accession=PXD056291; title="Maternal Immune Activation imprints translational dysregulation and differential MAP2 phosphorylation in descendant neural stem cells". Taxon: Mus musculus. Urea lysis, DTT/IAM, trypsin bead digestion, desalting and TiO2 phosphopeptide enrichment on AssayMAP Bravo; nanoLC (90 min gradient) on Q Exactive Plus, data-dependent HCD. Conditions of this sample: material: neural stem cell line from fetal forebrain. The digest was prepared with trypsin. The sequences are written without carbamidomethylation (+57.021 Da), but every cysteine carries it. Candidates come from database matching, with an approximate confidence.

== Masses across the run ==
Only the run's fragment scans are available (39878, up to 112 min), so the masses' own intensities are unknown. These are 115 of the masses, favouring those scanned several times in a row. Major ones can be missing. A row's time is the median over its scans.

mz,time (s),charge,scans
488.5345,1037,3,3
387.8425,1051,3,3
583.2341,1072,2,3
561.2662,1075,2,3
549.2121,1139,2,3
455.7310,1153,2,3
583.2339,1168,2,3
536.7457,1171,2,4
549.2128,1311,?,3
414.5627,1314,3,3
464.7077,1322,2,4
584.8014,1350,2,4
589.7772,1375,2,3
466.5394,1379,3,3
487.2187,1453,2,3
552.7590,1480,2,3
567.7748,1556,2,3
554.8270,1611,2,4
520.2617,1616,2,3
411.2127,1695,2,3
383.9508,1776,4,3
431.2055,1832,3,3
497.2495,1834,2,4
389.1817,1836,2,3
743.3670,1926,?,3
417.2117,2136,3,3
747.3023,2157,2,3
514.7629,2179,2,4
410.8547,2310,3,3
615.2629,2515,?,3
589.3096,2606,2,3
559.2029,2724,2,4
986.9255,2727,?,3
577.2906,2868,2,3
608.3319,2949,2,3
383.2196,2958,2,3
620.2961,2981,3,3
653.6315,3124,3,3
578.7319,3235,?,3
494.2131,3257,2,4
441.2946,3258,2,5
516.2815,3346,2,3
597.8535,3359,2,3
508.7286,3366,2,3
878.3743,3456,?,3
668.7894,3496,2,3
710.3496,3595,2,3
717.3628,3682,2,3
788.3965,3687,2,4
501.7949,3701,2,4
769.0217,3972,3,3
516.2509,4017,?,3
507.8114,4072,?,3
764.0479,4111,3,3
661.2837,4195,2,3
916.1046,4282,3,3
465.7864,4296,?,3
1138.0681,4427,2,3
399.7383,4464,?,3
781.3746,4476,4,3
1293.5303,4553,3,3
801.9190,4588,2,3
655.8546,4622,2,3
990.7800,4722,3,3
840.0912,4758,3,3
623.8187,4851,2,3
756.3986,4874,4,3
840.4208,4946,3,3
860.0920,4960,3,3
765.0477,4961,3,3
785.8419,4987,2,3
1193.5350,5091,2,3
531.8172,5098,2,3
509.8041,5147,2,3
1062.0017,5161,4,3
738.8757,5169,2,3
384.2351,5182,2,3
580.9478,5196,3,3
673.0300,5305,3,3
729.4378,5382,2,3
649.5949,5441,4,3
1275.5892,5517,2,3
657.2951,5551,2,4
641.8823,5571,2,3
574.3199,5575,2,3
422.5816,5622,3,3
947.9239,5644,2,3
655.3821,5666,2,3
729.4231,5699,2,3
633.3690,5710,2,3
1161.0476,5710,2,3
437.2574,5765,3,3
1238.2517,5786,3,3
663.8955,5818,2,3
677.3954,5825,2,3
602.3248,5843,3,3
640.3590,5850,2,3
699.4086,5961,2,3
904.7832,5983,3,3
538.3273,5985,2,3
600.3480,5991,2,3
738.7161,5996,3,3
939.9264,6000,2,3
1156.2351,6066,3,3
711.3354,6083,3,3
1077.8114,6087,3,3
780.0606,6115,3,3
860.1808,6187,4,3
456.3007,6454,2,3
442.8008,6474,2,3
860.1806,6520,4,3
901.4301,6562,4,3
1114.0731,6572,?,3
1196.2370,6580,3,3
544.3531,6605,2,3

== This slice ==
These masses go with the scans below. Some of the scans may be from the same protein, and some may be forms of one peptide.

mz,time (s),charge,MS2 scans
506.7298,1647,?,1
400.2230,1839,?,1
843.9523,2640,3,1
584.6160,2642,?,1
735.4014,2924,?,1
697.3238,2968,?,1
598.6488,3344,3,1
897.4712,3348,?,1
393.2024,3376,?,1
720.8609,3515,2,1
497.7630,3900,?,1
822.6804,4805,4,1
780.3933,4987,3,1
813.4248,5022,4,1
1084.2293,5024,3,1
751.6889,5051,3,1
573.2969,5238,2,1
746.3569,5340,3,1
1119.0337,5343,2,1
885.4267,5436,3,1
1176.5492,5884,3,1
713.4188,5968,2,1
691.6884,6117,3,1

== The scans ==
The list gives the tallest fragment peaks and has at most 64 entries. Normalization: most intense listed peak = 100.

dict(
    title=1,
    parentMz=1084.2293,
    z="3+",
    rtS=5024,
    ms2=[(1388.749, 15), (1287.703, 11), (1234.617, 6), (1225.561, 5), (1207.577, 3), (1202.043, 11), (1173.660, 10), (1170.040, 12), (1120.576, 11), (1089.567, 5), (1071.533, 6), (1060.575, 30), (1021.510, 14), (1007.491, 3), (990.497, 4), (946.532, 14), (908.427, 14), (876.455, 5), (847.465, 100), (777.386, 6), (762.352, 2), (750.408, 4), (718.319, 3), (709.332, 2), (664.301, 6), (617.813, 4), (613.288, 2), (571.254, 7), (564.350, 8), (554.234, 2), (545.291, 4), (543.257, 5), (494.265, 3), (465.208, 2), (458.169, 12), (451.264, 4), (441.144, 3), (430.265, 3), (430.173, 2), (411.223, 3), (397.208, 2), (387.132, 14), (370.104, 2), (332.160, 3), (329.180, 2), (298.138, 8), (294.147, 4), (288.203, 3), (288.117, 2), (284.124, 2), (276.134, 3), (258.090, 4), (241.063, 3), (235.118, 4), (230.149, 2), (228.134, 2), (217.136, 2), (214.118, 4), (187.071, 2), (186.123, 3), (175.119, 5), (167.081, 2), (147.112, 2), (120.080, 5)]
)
Likeliest peptide: IMPHTEAQIVNVETGELTNLNVPGELYIR (99%)
Protein: Medium-chain acyl-CoA ligase ACSF2, mitochondrial (Acsf2, Q8VCW8)
Labelled peaks: 175.119 is y1 | 186.123 is VN-CO internal | 187.071 is GE internal | 214.118 is VN internal | 217.136 is a2 | 228.134 is NL internal | 235.118 is PH internal | 284.124 is PGE internal | 288.117 is ETG internal | 288.203 is y2 | 329.180 is LTN internal | 397.208 is PGEL internal | 451.264 is y3 | 465.208 is PHTE internal | 564.350 is y4 | 617.813 is b11++ | 664.301 is PHTEAQ internal | 709.332 is b6 | 750.408 is y6 | 762.352 is b7-H2O | 847.465 is y7 | 908.427 is b8 | 946.532 is y8 | 1021.510 is b9 | 1060.575 is y9 | 1120.576 is b10 | 1173.660 is y10 | 1234.617 is b11 | 1287.703 is y11 | 1388.749 is y12

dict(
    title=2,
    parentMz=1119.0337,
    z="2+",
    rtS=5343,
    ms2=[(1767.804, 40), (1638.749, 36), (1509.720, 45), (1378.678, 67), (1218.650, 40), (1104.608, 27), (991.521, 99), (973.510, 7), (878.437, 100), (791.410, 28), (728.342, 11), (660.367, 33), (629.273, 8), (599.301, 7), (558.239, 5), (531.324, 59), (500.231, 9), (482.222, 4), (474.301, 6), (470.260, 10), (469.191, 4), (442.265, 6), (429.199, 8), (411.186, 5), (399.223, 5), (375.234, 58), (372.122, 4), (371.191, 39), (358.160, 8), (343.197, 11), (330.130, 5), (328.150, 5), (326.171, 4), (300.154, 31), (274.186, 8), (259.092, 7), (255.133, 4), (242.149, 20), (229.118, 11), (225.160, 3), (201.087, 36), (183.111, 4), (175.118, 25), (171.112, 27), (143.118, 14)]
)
Likeliest peptide: AVAEVEEMCNILSMEGVTVR (99%)
Protein: Glycine amidinotransferase, mitochondrial (Gatm, Q9D964)
Labelled peaks: 143.118 is a2 | 171.112 is b2 | 175.118 is y1 | 201.087 is AE internal | 229.118 is EV internal | 242.149 is b3 | 259.092 is EE internal | 274.186 is y2 | 300.154 is VAE internal | 343.197 is a4 | 358.160 is EVE internal | 371.191 is b4 | 375.234 is y3 | 399.223 is VAEV internal | 429.199 is AEVE internal | 442.265 is a5 | 470.260 is b5 | 474.301 is y4 | 531.324 is y5 | 599.301 is b6 | 660.367 is y6 | 728.342 is b7 | 791.410 is y7 | 878.437 is y8 | 973.510 is y9-H2O | 991.521 is y9 | 1104.608 is y10 | 1218.650 is y11 | 1378.678 is y12 | 1509.720 is y13 | 1638.749 is y14 | 1767.804 is y15

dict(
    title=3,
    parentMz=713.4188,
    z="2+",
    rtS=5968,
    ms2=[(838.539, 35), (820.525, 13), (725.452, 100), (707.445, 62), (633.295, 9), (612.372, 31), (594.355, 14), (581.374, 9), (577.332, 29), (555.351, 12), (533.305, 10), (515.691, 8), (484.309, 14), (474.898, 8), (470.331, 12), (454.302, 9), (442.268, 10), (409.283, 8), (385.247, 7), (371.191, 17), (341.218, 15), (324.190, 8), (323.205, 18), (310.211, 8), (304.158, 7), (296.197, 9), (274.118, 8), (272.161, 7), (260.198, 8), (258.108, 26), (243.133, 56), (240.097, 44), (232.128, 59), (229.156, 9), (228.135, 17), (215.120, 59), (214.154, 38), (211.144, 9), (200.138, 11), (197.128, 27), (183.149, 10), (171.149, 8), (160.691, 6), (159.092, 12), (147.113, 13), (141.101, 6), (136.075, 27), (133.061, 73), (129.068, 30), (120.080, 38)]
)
Likeliest peptide: QIVLTGILEQVVN (99%)
Protein: Vacuolar protein sorting-associated protein 35 (Vps35, Q9EQH3)
Labelled peaks: 133.061 is y1 | 200.138 is QV-CO internal | 214.154 is a2 | 228.135 is QV internal | 232.128 is y2 | 240.097 is EQ-H2O internal | 243.133 is LE internal | 258.108 is EQ internal | 272.161 is LTG internal | 323.205 is b3-H2O | 324.190 is b3-NH3 | 341.218 is b3 | 371.191 is LEQ internal | 385.247 is LTGI internal | 454.302 is b4 | 555.351 is b5 | 594.355 is b6-H2O | 612.372 is b6 | 707.445 is b7-H2O | 725.452 is b7 | 820.525 is b8-H2O | 838.539 is b8

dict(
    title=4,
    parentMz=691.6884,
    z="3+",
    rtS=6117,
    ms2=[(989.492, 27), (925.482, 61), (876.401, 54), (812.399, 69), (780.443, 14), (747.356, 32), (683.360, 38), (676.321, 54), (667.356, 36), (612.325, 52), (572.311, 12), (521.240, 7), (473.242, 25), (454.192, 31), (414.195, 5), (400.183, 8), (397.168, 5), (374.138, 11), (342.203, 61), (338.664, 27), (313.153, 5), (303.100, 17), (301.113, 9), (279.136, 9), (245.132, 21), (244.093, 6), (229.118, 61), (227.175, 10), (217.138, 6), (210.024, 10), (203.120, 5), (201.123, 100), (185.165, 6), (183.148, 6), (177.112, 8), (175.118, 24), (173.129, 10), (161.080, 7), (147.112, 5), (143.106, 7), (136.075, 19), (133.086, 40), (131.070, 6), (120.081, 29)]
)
Likeliest peptide: DILMVVGNEIIEAPM[Oxidation]AWR (98%)
Protein: Glycine amidinotransferase, mitochondrial (Gatm, Q9D964)
Labelled peaks: 175.118 is y1 | 201.123 is a2 | 217.138 is LM-CO internal | 227.175 is IL internal | 229.118 is b2 | 244.093 is NE internal | 245.132 is LM internal | 301.113 is GNE internal | 338.664 is y5++ | 342.203 is b3 | 400.183 is VGNE internal | 414.195 is GNEI internal | 473.242 is b4 | 572.311 is b5 | 612.325 is y5-CH4SO | 676.321 is y5 | 683.360 is y6-CH4SO | 747.356 is y6 | 812.399 is y7-CH4SO | 876.401 is y7 | 925.482 is y8-CH4SO | 989.492 is y8

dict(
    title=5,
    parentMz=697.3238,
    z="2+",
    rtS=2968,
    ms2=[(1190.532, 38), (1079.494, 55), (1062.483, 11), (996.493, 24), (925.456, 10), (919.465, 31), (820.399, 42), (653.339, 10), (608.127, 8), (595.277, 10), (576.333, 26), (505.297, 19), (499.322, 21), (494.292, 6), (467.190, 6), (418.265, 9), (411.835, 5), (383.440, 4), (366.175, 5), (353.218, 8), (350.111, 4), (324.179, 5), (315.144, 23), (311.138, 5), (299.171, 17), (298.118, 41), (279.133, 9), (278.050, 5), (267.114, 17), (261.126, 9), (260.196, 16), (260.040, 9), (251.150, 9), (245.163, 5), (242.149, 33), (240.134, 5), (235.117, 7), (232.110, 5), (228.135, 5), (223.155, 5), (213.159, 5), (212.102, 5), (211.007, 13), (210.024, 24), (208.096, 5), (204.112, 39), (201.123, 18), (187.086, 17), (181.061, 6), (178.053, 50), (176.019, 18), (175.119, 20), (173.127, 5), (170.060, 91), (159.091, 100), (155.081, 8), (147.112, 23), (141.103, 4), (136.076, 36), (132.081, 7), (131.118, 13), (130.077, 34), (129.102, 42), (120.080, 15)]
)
Likeliest peptide: WQCVEDASGTLK (99%)
Protein: Extracellular sulfatase Sulf-2 (Sulf2, Q8CFG0)
Labelled peaks: 129.102 is y1-H2O | 147.112 is y1 | 159.091 is imm W | 260.196 is y2 | 298.118 is b2-NH3 | 315.144 is b2 | 418.265 is y4 | 505.297 is y5 | 576.333 is y6 | 595.277 is y11-H2O++ | 820.399 is y8 | 919.465 is y9 | 1062.483 is y10-NH3 | 1079.494 is y10 | 1190.532 is y11-NH3

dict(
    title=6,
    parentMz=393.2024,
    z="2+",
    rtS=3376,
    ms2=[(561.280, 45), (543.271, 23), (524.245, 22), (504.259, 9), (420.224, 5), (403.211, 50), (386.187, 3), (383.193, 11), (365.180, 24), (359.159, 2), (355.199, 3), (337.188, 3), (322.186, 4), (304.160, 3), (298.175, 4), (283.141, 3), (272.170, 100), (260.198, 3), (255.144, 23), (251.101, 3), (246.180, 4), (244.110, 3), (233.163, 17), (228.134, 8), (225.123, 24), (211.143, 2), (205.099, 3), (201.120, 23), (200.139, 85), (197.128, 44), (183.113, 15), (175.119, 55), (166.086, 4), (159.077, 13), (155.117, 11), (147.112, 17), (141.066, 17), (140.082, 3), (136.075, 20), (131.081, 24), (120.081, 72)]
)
Likeliest peptide: [Gln->pyro-Glu]-QLGTMPR (99%)
Protein: Glial fibrillary acidic protein (Gfap, P03995)
Labelled peaks: 131.081 is GT-CO internal | 141.066 is GT-H2O internal | 159.077 is GT internal | 175.119 is y1 | 197.128 is a2 | 225.123 is b2 | 255.144 is y2-NH3 | 272.170 is y2 | 355.199 is a4 | 365.180 is b4-H2O | 383.193 is b4 | 386.187 is y3-NH3 | 403.211 is y3 | 504.259 is y4 | 543.271 is y5-H2O | 561.280 is y5

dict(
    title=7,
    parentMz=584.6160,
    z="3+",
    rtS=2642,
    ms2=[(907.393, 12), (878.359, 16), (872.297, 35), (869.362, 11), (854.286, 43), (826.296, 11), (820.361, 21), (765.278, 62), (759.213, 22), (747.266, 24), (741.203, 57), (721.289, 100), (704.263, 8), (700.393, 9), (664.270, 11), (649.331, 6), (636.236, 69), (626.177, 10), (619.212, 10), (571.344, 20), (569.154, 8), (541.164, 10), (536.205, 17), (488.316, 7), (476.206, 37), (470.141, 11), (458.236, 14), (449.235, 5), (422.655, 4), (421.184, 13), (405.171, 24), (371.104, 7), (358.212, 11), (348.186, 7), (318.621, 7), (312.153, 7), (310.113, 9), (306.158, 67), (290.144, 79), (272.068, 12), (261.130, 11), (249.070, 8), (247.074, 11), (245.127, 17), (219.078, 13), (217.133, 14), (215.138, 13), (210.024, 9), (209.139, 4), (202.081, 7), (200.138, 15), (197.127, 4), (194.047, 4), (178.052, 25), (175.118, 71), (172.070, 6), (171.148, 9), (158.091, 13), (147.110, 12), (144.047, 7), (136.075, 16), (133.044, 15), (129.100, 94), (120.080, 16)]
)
Likeliest peptide: AKPFLSNSSVGQDDMR (99%)
Protein: SH3 and PX domain-containing protein 2B (Sh3pxd2b, A2AAY5)
Labelled peaks: 120.080 is imm F | 158.091 is y1-NH3 | 175.118 is y1 | 200.138 is b2 | 306.158 is y2 | 358.212 is PFL internal | 421.184 is y3 | 536.205 is y4 | 664.270 is y5 | 704.263 is y6-NH3 | 721.289 is y6 | 820.361 is y7 | 907.393 is y8
Likely interfering peptide: ECCHGDLLECADDR [z=3] - 290.144 is y2 | 405.171 is y3 | 476.206 is y4 | 636.236 is y5 | 759.213 is b6 | 765.278 is y6 | 872.297 is b7 | 878.359 is y7

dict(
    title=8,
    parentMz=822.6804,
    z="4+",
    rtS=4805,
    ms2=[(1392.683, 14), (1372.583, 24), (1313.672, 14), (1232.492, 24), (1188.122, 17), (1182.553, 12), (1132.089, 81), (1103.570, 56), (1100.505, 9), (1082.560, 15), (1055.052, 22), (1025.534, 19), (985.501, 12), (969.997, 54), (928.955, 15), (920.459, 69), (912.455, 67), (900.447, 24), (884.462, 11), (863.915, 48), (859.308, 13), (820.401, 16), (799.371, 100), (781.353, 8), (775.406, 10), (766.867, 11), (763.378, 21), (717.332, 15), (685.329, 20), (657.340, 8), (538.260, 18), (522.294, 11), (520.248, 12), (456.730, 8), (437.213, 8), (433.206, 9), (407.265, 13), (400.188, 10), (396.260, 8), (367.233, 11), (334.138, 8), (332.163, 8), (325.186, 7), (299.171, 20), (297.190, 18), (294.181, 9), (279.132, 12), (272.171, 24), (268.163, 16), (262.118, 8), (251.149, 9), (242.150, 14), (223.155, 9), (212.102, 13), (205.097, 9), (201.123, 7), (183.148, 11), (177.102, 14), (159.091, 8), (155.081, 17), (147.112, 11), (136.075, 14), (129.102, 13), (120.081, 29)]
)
Likeliest peptide: HIDATFNIIGPGLVLSNPDRPCHQIDLFK (99%)
Protein: Glycine amidinotransferase, mitochondrial (Gatm, Q9D964)
Labelled peaks: 120.081 is imm F | 129.102 is y1-H2O | 147.112 is y1 | 155.081 is GP internal | 201.123 is LS internal | 212.102 is NP internal | 223.155 is a2 | 242.150 is QI internal | 251.149 is b2 | 262.118 is FN internal | 268.163 is IGP internal | 294.181 is y2 | 325.186 is IGPG internal | 367.233 is PGLV internal | 400.188 is b7++ | 407.265 is y3 | 437.213 is b4 | 456.730 is b8++ | 520.248 is b5-H2O | 522.294 is y4 | 538.260 is b5 | 657.340 is y10++ | 685.329 is b6 | 763.378 is y12++ | 781.353 is b7-H2O | 799.371 is b7 | 820.401 is y13++ | 863.915 is y14++ | 884.462 is a8 | 912.455 is b8 | 920.459 is y15++ | 969.997 is y16++ | 1025.534 is b9 | 1055.052 is y18++ | 1082.560 is b10 | 1103.570 is y19++ | 1132.089 is y20++ | 1313.672 is y10

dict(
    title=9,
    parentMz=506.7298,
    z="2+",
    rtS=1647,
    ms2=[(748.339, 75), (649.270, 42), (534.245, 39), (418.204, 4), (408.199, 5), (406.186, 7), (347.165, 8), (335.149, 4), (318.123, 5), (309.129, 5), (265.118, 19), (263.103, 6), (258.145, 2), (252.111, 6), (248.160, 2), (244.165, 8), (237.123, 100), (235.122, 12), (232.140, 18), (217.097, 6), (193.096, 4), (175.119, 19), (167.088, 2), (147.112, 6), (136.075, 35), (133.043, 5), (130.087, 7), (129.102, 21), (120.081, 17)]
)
Likeliest peptide: TYVDQACR (99%)
Protein: NTF2-related export protein 2 (Nxt2, Q3UNA4) (or a close relative)
Labelled peaks: 133.043 is imm C(cam) | 136.075 is imm Y | 175.119 is y1 | 237.123 is a2 | 265.118 is b2 | 318.123 is y2-NH3 | 335.149 is y2 | 406.186 is y3 | 534.245 is y4 | 649.270 is y5 | 748.339 is y6

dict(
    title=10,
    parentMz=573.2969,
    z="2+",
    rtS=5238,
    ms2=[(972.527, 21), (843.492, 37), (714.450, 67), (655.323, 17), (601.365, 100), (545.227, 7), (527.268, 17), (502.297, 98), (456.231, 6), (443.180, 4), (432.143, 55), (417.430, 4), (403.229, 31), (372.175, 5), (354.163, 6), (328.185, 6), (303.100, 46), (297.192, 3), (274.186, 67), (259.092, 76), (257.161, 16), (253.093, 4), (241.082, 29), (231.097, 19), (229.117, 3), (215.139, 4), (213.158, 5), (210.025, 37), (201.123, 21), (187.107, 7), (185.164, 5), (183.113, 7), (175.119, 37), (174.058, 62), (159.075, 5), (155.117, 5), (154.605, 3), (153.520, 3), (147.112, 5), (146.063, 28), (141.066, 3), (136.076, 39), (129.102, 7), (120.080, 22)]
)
Likeliest peptide: [Acetyl]-MEELVVEVR (99%)
Protein: Fragile X messenger ribonucleoprotein 1 (Fmr1, P35922)
Labelled peaks: 146.063 is a1 | 174.058 is b1 | 175.119 is y1 | 185.164 is LV-CO internal | 201.123 is VE-CO internal | 213.158 is LV internal | 229.117 is VE internal | 231.097 is EE-CO internal | 241.082 is EE-H2O internal | 257.161 is y2-NH3 | 259.092 is EE internal | 274.186 is y2 | 303.100 is b2 | 328.185 is VVE internal | 354.163 is EEL-H2O internal | 372.175 is EEL internal | 403.229 is y3 | 432.143 is b3 | 502.297 is y4 | 545.227 is b4 | 601.365 is y5 | 714.450 is y6 | 843.492 is y7 | 972.527 is y8

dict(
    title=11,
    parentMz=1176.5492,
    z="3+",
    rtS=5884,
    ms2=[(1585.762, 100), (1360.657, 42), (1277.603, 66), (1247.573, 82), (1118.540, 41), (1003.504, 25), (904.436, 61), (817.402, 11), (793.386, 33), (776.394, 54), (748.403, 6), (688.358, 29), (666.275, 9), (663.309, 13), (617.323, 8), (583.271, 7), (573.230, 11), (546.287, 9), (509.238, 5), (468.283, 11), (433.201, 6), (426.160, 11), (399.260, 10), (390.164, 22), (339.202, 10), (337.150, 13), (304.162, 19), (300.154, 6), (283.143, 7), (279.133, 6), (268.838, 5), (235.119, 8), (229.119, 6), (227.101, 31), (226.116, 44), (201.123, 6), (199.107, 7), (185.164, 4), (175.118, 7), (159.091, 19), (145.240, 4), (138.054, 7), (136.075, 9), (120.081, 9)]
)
Likeliest peptide: DIAEPHIPCLMPEYFEPQIEDVSEAALEER (99%)
Protein: Small ribosomal subunit protein mS39 (Ptcd3, Q14C51)
Labelled peaks: 120.081 is imm F | 136.075 is imm Y | 175.118 is y1 | 199.107 is EP-CO internal | 201.123 is a2 | 226.116 is PQ internal | 227.101 is EP internal | 229.119 is b2 | 235.119 is PH internal | 300.154 is b3 | 304.162 is y2 | 339.202 is PQI internal | 390.164 is PEY internal | 433.201 is y3 | 546.287 is y4 | 583.271 is PQIED internal | 617.323 is y5 | 663.309 is b6 | 666.275 is PEYFE internal | 688.358 is y6 | 748.403 is a7 | 776.394 is b7 | 793.386 is y14++ | 817.402 is y7 | 904.436 is y8 | 1003.504 is y9 | 1118.540 is y10 | 1247.573 is y11 | 1277.603 is b11 | 1360.657 is y12 | 1585.762 is y14

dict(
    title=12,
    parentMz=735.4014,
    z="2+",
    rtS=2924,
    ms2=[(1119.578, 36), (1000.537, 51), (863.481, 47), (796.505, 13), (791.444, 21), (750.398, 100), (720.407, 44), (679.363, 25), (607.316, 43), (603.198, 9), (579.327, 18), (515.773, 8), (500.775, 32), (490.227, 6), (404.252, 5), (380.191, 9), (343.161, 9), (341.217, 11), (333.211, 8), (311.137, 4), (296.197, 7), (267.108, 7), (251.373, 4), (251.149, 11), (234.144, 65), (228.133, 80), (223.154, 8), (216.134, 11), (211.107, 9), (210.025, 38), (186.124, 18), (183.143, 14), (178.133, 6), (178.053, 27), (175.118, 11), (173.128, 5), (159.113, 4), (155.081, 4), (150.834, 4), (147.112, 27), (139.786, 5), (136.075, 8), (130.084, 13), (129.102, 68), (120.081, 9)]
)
Likeliest peptide: LNLEHIATSSAVSK (99%)
Protein: Vacuolar protein sorting-associated protein 35 (Vps35, Q9EQH3)
Labelled peaks: 129.102 is y1-H2O | 147.112 is y1 | 211.107 is b2-NH3 | 216.134 is y2-H2O | 223.154 is HI-CO internal | 228.133 is b2 | 234.144 is y2 | 251.149 is HI internal | 267.108 is EH internal | 333.211 is y3 | 341.217 is b3 | 380.191 is LEH internal | 404.252 is y4 | 500.775 is y10++ | 579.327 is a5 | 607.316 is b5 | 679.363 is y7 | 720.407 is b6 | 750.398 is y8 | 791.444 is b7 | 863.481 is y9 | 1000.537 is y10 | 1119.578 is b11-H2O

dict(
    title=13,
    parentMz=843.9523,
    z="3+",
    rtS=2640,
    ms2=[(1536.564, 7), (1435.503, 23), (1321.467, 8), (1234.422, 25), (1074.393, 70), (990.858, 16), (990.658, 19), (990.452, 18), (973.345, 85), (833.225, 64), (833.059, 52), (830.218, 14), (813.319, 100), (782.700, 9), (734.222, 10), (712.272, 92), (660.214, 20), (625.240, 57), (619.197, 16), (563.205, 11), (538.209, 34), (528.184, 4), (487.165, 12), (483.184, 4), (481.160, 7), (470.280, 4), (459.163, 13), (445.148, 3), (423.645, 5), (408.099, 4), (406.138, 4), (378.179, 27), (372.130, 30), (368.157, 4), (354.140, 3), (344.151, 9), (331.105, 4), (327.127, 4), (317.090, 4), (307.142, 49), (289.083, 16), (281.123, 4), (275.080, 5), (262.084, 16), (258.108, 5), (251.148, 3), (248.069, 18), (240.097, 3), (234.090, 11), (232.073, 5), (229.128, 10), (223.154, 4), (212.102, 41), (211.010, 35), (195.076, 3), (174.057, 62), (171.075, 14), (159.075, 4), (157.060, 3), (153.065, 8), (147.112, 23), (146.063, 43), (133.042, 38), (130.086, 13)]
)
Likeliest peptide: [Acetyl]-MDPNCSCSTGGSCTCTSSCACK (99%)
Protein: Metallothionein-1 (Mt1, P02802)
Labelled peaks: 130.086 is y1-NH3 | 133.042 is imm C(cam) | 146.063 is a1 | 147.112 is y1 | 159.075 is TG internal | 174.057 is b1 | 212.102 is PN internal | 232.073 is CA internal | 234.090 is CT-CO internal | 248.069 is CS internal | 262.084 is CT internal | 275.080 is NC internal | 289.083 is b2 | 307.142 is y2 | 327.127 is DPN internal | 372.130 is PNC internal | 378.179 is y3 | 406.138 is CSTG internal | 408.099 is CSC internal | 459.163 is PNCS internal | 538.209 is y4 | 619.197 is PNCSC internal | 625.240 is y5 | 660.214 is b5 | 712.272 is y6 | 813.319 is y7 | 973.345 is y8 | 1074.393 is y9 | 1234.422 is y10 | 1321.467 is y11 | 1435.503 is y13

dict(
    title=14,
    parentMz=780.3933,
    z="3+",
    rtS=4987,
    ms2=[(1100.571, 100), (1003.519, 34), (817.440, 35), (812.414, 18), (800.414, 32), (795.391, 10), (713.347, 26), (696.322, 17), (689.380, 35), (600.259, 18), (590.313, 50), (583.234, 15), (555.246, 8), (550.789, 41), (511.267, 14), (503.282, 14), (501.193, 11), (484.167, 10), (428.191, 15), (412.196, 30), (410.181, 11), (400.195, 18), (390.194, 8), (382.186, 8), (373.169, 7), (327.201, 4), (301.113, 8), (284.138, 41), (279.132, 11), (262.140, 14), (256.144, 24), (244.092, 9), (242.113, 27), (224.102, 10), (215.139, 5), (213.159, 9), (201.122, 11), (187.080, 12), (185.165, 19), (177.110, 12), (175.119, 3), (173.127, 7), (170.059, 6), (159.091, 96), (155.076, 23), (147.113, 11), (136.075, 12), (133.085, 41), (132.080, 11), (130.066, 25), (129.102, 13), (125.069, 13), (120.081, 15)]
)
Likeliest peptide: IVNGEEAVPGSWPWQVSLQDK (99%)
Protein: Chymotrypsinogen A (P00766, Bos taurus), a common contaminant
Labelled peaks: 129.102 is y1-H2O | 147.113 is y1 | 159.091 is imm W | 173.127 is SL-CO internal | 185.165 is a2 | 201.122 is SL internal | 213.159 is b2 | 224.102 is PGS-H2O internal | 242.113 is PGS internal | 244.092 is QD internal | 256.144 is WP-CO internal | 262.140 is y2 | 284.138 is WP internal | 301.113 is NGE internal | 327.201 is b3 | 373.169 is y3-NH3 | 390.194 is y3 | 412.196 is PWQ internal | 428.191 is PGSW internal | 503.282 is y4 | 511.267 is PWQV internal | 550.789 is y9++ | 590.313 is y5 | 689.380 is y6 | 696.322 is b7-NH3 | 713.347 is b7 | 795.391 is b8-NH3 | 800.414 is y7-NH3 | 812.414 is b8 | 817.440 is y7 | 1003.519 is y8 | 1100.571 is y9

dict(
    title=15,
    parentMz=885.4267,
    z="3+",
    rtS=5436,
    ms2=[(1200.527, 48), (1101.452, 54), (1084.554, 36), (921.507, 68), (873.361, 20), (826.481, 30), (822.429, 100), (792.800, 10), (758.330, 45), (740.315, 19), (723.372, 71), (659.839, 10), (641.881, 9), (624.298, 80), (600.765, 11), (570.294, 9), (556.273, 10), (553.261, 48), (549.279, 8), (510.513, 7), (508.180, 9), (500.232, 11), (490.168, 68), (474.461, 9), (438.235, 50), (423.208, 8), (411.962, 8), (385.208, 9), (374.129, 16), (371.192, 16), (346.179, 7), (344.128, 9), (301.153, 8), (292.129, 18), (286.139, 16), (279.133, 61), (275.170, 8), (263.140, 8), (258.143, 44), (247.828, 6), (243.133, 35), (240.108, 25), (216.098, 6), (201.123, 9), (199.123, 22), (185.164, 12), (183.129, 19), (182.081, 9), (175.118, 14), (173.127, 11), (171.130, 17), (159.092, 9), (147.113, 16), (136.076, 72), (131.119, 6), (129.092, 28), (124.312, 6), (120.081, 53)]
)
Likeliest peptide: SGNDPTSVDPMVLEQYVVVADYQK (99%)
Protein: SH3 and PX domain-containing protein 2B (Sh3pxd2b, A2AAY5)
Labelled peaks: 136.076 is imm Y | 147.113 is y1 | 243.133 is LE internal | 258.143 is y2-NH3 | 263.140 is YV internal | 275.170 is y2 | 286.139 is PTS internal | 292.129 is QY internal | 344.128 is DPM internal | 371.192 is LEQ internal | 374.129 is b4 | 385.208 is PTSV internal | 438.235 is y3 | 500.232 is PTSVD internal | 553.261 is y4 | 570.294 is PMVLE internal | 624.298 is y5 | 723.372 is y6 | 740.315 is b8-H2O | 758.330 is b8 | 822.429 is y7 | 873.361 is b9 | 921.507 is y8 | 1084.554 is y9 | 1101.452 is b11 | 1200.527 is b12

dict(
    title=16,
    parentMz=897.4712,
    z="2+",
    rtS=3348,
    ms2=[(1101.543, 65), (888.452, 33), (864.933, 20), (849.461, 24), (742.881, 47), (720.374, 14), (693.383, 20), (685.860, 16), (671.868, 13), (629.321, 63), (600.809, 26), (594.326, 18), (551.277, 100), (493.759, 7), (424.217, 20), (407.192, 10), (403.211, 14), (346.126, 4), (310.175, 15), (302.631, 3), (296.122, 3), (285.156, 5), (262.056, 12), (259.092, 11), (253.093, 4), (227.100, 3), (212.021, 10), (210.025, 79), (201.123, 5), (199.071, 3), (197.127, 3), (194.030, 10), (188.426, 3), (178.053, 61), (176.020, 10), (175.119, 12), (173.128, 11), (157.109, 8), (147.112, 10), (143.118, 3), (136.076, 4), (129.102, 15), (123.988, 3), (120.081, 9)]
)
Likeliest peptide: RPAIFTYHDVGLNYK (99%)
Protein: Protein NDRG2 (Ndrg2, Q9QYG0)
Labelled peaks: 120.081 is imm F | 129.102 is y1-H2O | 136.076 is imm Y | 147.112 is y1 | 253.093 is HD internal | 285.156 is GLN internal | 310.175 is y2 | 407.192 is y3-NH3 | 424.217 is y3 | 493.759 is b8++ | 551.277 is b9++ | 594.326 is y5 | 600.809 is b10++ | 629.321 is b11++ | 685.860 is b12++ | 693.383 is y6 | 742.881 is b13++ | 849.461 is b7 | 888.452 is precursor-H2O++ | 1101.543 is b9

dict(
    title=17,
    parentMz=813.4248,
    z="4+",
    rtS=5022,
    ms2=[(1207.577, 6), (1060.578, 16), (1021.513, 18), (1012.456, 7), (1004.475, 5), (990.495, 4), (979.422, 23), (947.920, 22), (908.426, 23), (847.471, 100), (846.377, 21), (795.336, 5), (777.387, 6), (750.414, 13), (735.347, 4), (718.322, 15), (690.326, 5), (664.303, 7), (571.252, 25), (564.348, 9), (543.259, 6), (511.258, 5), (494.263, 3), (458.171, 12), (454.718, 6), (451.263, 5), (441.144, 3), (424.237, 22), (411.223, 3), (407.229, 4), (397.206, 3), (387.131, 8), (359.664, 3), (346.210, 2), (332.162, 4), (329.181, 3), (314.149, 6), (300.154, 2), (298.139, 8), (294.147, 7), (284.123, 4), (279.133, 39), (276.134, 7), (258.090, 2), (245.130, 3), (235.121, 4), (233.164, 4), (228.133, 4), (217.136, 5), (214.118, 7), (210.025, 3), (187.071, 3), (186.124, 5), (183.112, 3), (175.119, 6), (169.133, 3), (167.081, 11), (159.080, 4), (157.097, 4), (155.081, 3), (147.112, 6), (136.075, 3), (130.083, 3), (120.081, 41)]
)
The same neutral mass as scan 1, in a different charge state and at about the same time. The peaks in common include scan 1's b8, b9, y1, y3, y4, y6, y7 and y9.
Likeliest peptide: IMPHTEAQIVNVETGELTNLNVPGELYIR (90%)
Protein: Medium-chain acyl-CoA ligase ACSF2, mitochondrial (Acsf2, Q8VCW8)
Labelled peaks: 136.075 is imm Y | 175.119 is y1 | 217.136 is a2 | 245.130 is b2 | 284.123 is PGE internal | 300.154 is GEL internal | 329.181 is LTN internal | 397.206 is PGEL internal | 424.237 is y7++ | 451.263 is y3 | 454.718 is b8++ | 511.258 is b9++ | 564.348 is y4 | 664.303 is PHTEAQ internal | 750.414 is y6 | 847.471 is y7 | 908.426 is b8 | 1004.475 is b9-NH3 | 1021.513 is b9 | 1060.578 is y9

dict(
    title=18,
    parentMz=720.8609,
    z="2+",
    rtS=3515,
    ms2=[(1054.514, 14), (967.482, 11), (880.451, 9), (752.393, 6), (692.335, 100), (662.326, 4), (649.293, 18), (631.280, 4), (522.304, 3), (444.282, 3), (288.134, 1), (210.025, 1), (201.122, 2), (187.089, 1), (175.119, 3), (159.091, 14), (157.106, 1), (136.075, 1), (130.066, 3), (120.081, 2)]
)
Likeliest peptide: VTWSSGATEAIYR (99%)
Protein: SH3 and PX domain-containing protein 2B (Sh3pxd2b, A2AAY5)
Labelled peaks: 136.075 is imm Y | 157.106 is y1-H2O | 159.091 is imm W | 175.119 is y1 | 201.122 is b2 | 522.304 is y4 | 752.393 is y6 | 880.451 is y8 | 967.482 is y9 | 1054.514 is y10

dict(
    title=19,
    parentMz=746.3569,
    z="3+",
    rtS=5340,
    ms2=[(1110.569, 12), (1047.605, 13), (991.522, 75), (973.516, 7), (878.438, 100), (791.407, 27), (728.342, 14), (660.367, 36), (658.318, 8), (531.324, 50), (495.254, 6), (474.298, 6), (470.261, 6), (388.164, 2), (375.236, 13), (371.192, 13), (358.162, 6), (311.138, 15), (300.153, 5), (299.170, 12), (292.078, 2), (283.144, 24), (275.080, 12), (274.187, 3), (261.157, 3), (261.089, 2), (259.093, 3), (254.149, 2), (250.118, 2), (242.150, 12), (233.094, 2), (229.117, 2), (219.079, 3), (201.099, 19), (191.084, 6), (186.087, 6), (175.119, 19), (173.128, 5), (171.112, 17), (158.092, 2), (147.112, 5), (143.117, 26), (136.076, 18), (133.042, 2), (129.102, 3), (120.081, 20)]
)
The same neutral mass as scan 2, at another charge and at about the same time. Shared peaks include scan 2's y2, y3, y4, y5, y6, y7, y8 and y9.
Likeliest peptide: AVAEVEEMCNILSMEGVTVR (99%)
Protein: Glycine amidinotransferase, mitochondrial (Gatm, Q9D964)
Labelled peaks: 133.042 is imm C(cam) | 143.117 is a2 | 158.092 is y1-NH3 | 171.112 is b2 | 175.119 is y1 | 191.084 is SM-CO internal | 219.079 is SM internal | 229.117 is EV internal | 233.094 is EM-CO internal | 242.150 is b3 | 259.093 is EE internal | 261.089 is EM internal | 274.187 is y2 | 275.080 is CN internal | 292.078 is MC internal | 300.153 is VAE internal | 358.162 is EVE internal | 371.192 is b4 | 375.236 is y3 | 388.164 is CNI internal | 470.261 is b5 | 474.298 is y4 | 531.324 is y5 | 660.367 is y6 | 728.342 is b7 | 791.407 is y7 | 878.438 is y8 | 973.516 is y9-H2O | 991.522 is y9

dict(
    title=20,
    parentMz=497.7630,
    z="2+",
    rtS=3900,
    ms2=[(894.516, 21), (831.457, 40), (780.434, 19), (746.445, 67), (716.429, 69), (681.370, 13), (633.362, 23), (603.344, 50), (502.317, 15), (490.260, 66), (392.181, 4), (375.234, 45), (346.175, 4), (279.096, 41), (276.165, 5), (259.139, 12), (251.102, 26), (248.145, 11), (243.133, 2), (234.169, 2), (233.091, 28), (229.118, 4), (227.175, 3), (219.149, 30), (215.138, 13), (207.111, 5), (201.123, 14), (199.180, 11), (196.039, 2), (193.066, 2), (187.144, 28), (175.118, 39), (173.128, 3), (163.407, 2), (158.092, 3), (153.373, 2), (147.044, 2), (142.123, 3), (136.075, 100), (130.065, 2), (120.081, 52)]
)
Likeliest peptide: YDLLDVTR (99%)
Protein: Alpha-N-acetylglucosaminidase (Naglu, O88325)
Labelled peaks: 136.075 is imm Y | 158.092 is y1-NH3 | 173.128 is VT-CO internal | 175.118 is y1 | 199.180 is LL-CO internal | 201.123 is VT internal | 227.175 is LL internal | 229.118 is DL internal | 251.102 is a2 | 259.139 is y2-NH3 | 276.165 is y2 | 279.096 is b2 | 375.234 is y3 | 392.181 is b3 | 490.260 is y4 | 603.344 is y5 | 716.429 is y6 | 831.457 is y7

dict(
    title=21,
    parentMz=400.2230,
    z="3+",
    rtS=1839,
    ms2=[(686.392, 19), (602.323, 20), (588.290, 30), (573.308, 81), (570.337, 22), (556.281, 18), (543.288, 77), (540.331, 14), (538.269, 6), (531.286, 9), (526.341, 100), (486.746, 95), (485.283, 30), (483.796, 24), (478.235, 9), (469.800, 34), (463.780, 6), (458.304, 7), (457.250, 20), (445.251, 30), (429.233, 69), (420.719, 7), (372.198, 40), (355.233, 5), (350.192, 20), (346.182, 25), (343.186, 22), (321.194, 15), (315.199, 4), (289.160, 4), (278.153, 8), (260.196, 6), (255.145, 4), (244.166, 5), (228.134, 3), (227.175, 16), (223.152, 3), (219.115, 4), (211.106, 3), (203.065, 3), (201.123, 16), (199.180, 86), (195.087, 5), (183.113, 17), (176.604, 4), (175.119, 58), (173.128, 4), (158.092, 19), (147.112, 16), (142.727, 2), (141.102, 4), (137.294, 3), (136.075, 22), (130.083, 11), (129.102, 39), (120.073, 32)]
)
Likeliest peptide: LLDSERPVNR (99%)
Protein: Extracellular sulfatase Sulf-2 (Sulf2, Q8CFG0)
Labelled peaks: 158.092 is y1-NH3 | 175.119 is y1 | 199.180 is a2 | 227.175 is b2 | 289.160 is y2 | 321.194 is y5++ | 420.719 is y7-NH3++ | 429.233 is b4 | 478.235 is y8-NH3++ | 485.283 is y4 | 486.746 is y8++ | 543.288 is y9++

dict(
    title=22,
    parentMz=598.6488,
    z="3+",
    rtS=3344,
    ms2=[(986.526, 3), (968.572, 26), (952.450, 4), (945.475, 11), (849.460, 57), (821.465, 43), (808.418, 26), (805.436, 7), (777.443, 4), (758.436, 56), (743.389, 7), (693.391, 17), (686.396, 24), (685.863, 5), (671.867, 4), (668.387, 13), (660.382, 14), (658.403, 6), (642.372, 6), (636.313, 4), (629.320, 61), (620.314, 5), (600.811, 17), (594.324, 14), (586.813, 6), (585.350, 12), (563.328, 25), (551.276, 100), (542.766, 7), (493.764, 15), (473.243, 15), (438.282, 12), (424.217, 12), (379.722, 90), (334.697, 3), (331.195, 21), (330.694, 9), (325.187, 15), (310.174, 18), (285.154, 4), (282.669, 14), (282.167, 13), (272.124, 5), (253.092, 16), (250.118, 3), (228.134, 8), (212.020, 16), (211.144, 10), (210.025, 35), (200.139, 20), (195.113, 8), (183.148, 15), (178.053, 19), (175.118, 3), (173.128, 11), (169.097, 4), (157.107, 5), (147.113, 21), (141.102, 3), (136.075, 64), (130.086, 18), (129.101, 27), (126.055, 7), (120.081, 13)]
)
Same neutral mass as scan 16, in a different charge state and at about the same time. Recurring here: scan 16's b10++, b11++, b12++, y1, y2, y3, y5 and y6.
Likeliest peptide: RPAIFTYHDVGLNYK (99%)
Protein: Protein NDRG2 (Ndrg2, Q9QYG0)
Labelled peaks: 120.081 is imm F | 129.101 is y1-H2O | 130.086 is y1-NH3 | 136.075 is imm Y | 141.102 is PA-CO internal | 147.113 is y1 | 169.097 is PA internal | 200.139 is LN-CO internal | 228.134 is LN internal | 253.092 is HD internal | 272.124 is DVG internal | 285.154 is GLN internal | 310.174 is y2 | 334.697 is b6-H2O++ | 424.217 is y3 | 438.282 is b4 | 473.243 is y8++ | 493.764 is b8++ | 542.766 is b9-NH3++ | 551.276 is b9++ | 585.350 is b5 | 594.324 is y5 | 600.811 is b10++ | 620.314 is b11-H2O++ | 629.320 is b11++ | 658.403 is a6 | 668.387 is b6-H2O | 685.863 is b12++ | 686.396 is b6 | 693.391 is y6 | 808.418 is y7 | 821.465 is a7 | 849.460 is b7 | 945.475 is y8 | 986.526 is b8

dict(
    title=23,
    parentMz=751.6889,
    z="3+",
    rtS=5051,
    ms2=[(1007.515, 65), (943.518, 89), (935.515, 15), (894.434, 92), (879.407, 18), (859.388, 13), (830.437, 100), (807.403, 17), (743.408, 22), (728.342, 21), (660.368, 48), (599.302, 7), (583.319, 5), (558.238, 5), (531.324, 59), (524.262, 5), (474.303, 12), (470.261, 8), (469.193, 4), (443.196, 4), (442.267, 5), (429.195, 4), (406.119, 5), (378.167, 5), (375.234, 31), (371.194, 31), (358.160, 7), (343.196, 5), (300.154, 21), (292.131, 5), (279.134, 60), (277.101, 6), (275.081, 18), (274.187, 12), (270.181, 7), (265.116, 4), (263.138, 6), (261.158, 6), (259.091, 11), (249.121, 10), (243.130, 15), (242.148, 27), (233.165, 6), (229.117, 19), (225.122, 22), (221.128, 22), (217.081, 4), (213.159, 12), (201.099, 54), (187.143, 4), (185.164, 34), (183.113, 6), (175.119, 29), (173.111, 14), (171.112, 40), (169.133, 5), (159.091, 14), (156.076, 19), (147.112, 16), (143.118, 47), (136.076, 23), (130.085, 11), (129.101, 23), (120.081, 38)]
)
Compared with scan 2, this peptide measures about 15.99 Da heavier. Shared peaks include that scan's b6, b7, y1, y2, y3, y4, y5 and y6. Moved by the same mass: that scan's y7 to 807.403, y8 to 894.434, y9 to 1007.515.
Likeliest peptide: AVAEVEEMCNILSM[Oxidation]EGVTVR (99%)
Protein: Glycine amidinotransferase, mitochondrial (Gatm, Q9D964)
Labelled peaks: 143.118 is a2 | 171.112 is b2 | 175.119 is y1 | 229.117 is EV internal | 242.148 is b3 | 259.091 is EE internal | 274.187 is y2 | 275.081 is CN internal | 300.154 is VAE internal | 343.196 is a4 | 358.160 is EVE internal | 371.194 is b4 | 375.234 is y3 | 406.119 is MCN internal | 429.195 is AEVE internal | 442.267 is a5 | 470.261 is b5 | 474.303 is y4 | 531.324 is y5 | 599.302 is b6 | 660.368 is y6 | 728.342 is b7 | 743.408 is y7-CH4SO | 807.403 is y7 | 830.437 is y8-CH4SO | 859.388 is b8 | 894.434 is y8 | 943.518 is y9-CH4SO | 1007.515 is y9

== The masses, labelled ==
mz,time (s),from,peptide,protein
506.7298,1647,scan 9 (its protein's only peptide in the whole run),TYVDQACR,Nxt2 (or a close relative) (rests on one peptide)
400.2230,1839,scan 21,LLDSERPVNR,Sulf2
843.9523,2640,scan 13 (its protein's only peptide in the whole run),[Acetyl]-MDPNCSCSTGGSCTCTSSCACK,Mt1 (rests on one peptide)
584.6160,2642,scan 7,AKPFLSNSSVGQDDMR,Sh3pxd2b
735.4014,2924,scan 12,LNLEHIATSSAVSK,Vps35
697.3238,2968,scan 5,WQCVEDASGTLK,Sulf2
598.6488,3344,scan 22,RPAIFTYHDVGLNYK,Ndrg2
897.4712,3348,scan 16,RPAIFTYHDVGLNYK,Ndrg2
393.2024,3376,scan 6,[Gln->pyro-Glu]-QLGTMPR,Gfap
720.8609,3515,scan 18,VTWSSGATEAIYR,Sh3pxd2b
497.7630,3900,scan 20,YDLLDVTR,Naglu
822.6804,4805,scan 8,HIDATFNIIGPGLVLSNPDRPCHQIDLFK,Gatm
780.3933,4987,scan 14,IVNGEEAVPGSWPWQVSLQDK,"Chymotrypsinogen A (P00766) of Bos taurus, a contaminant"
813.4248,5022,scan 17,IMPHTEAQIVNVETGELTNLNVPGELYIR,Acsf2
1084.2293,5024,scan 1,IMPHTEAQIVNVETGELTNLNVPGELYIR,Acsf2
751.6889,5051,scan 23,AVAEVEEMCNILSM[Oxidation]EGVTVR,Gatm
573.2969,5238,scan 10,[Acetyl]-MEELVVEVR,Fmr1
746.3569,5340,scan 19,AVAEVEEMCNILSMEGVTVR,Gatm
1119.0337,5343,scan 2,AVAEVEEMCNILSMEGVTVR,Gatm
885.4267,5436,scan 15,SGNDPTSVDPMVLEQYVVVADYQK,Sh3pxd2b
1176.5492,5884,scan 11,DIAEPHIPCLMPEYFEPQIEDVSEAALEER,Ptcd3
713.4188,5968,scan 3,QIVLTGILEQVVN,Vps35
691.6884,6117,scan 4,DILMVVGNEIIEAPM[Oxidation]AWR,Gatm

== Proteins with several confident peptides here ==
- Scans 2, 4, 8, 19 and 23: 3 peptides of Glycine amidinotransferase, mitochondrial (Gatm, Q9D964). These scans cover residues 123-142, 170-187 and 303-331 of its 423 residues.
- Scans 3 and 12: 2 peptides of Vacuolar protein sorting-associated protein 35 (Vps35, Q9EQH3). These scans cover residues 240-252 and 383-396 of its 796 residues.
- Scans 5 and 21: 2 peptides of Extracellular sulfatase Sulf-2 (Sulf2, Q8CFG0). These scans cover residues 389-398 and 462-473 of its 875 residues.
- Scans 7, 15 and 18: 3 peptides of SH3 and PX domain-containing protein 2B (Sh3pxd2b, A2AAY5). These scans cover residues 31-43, 142-165 and 803-818 of its 908 residues.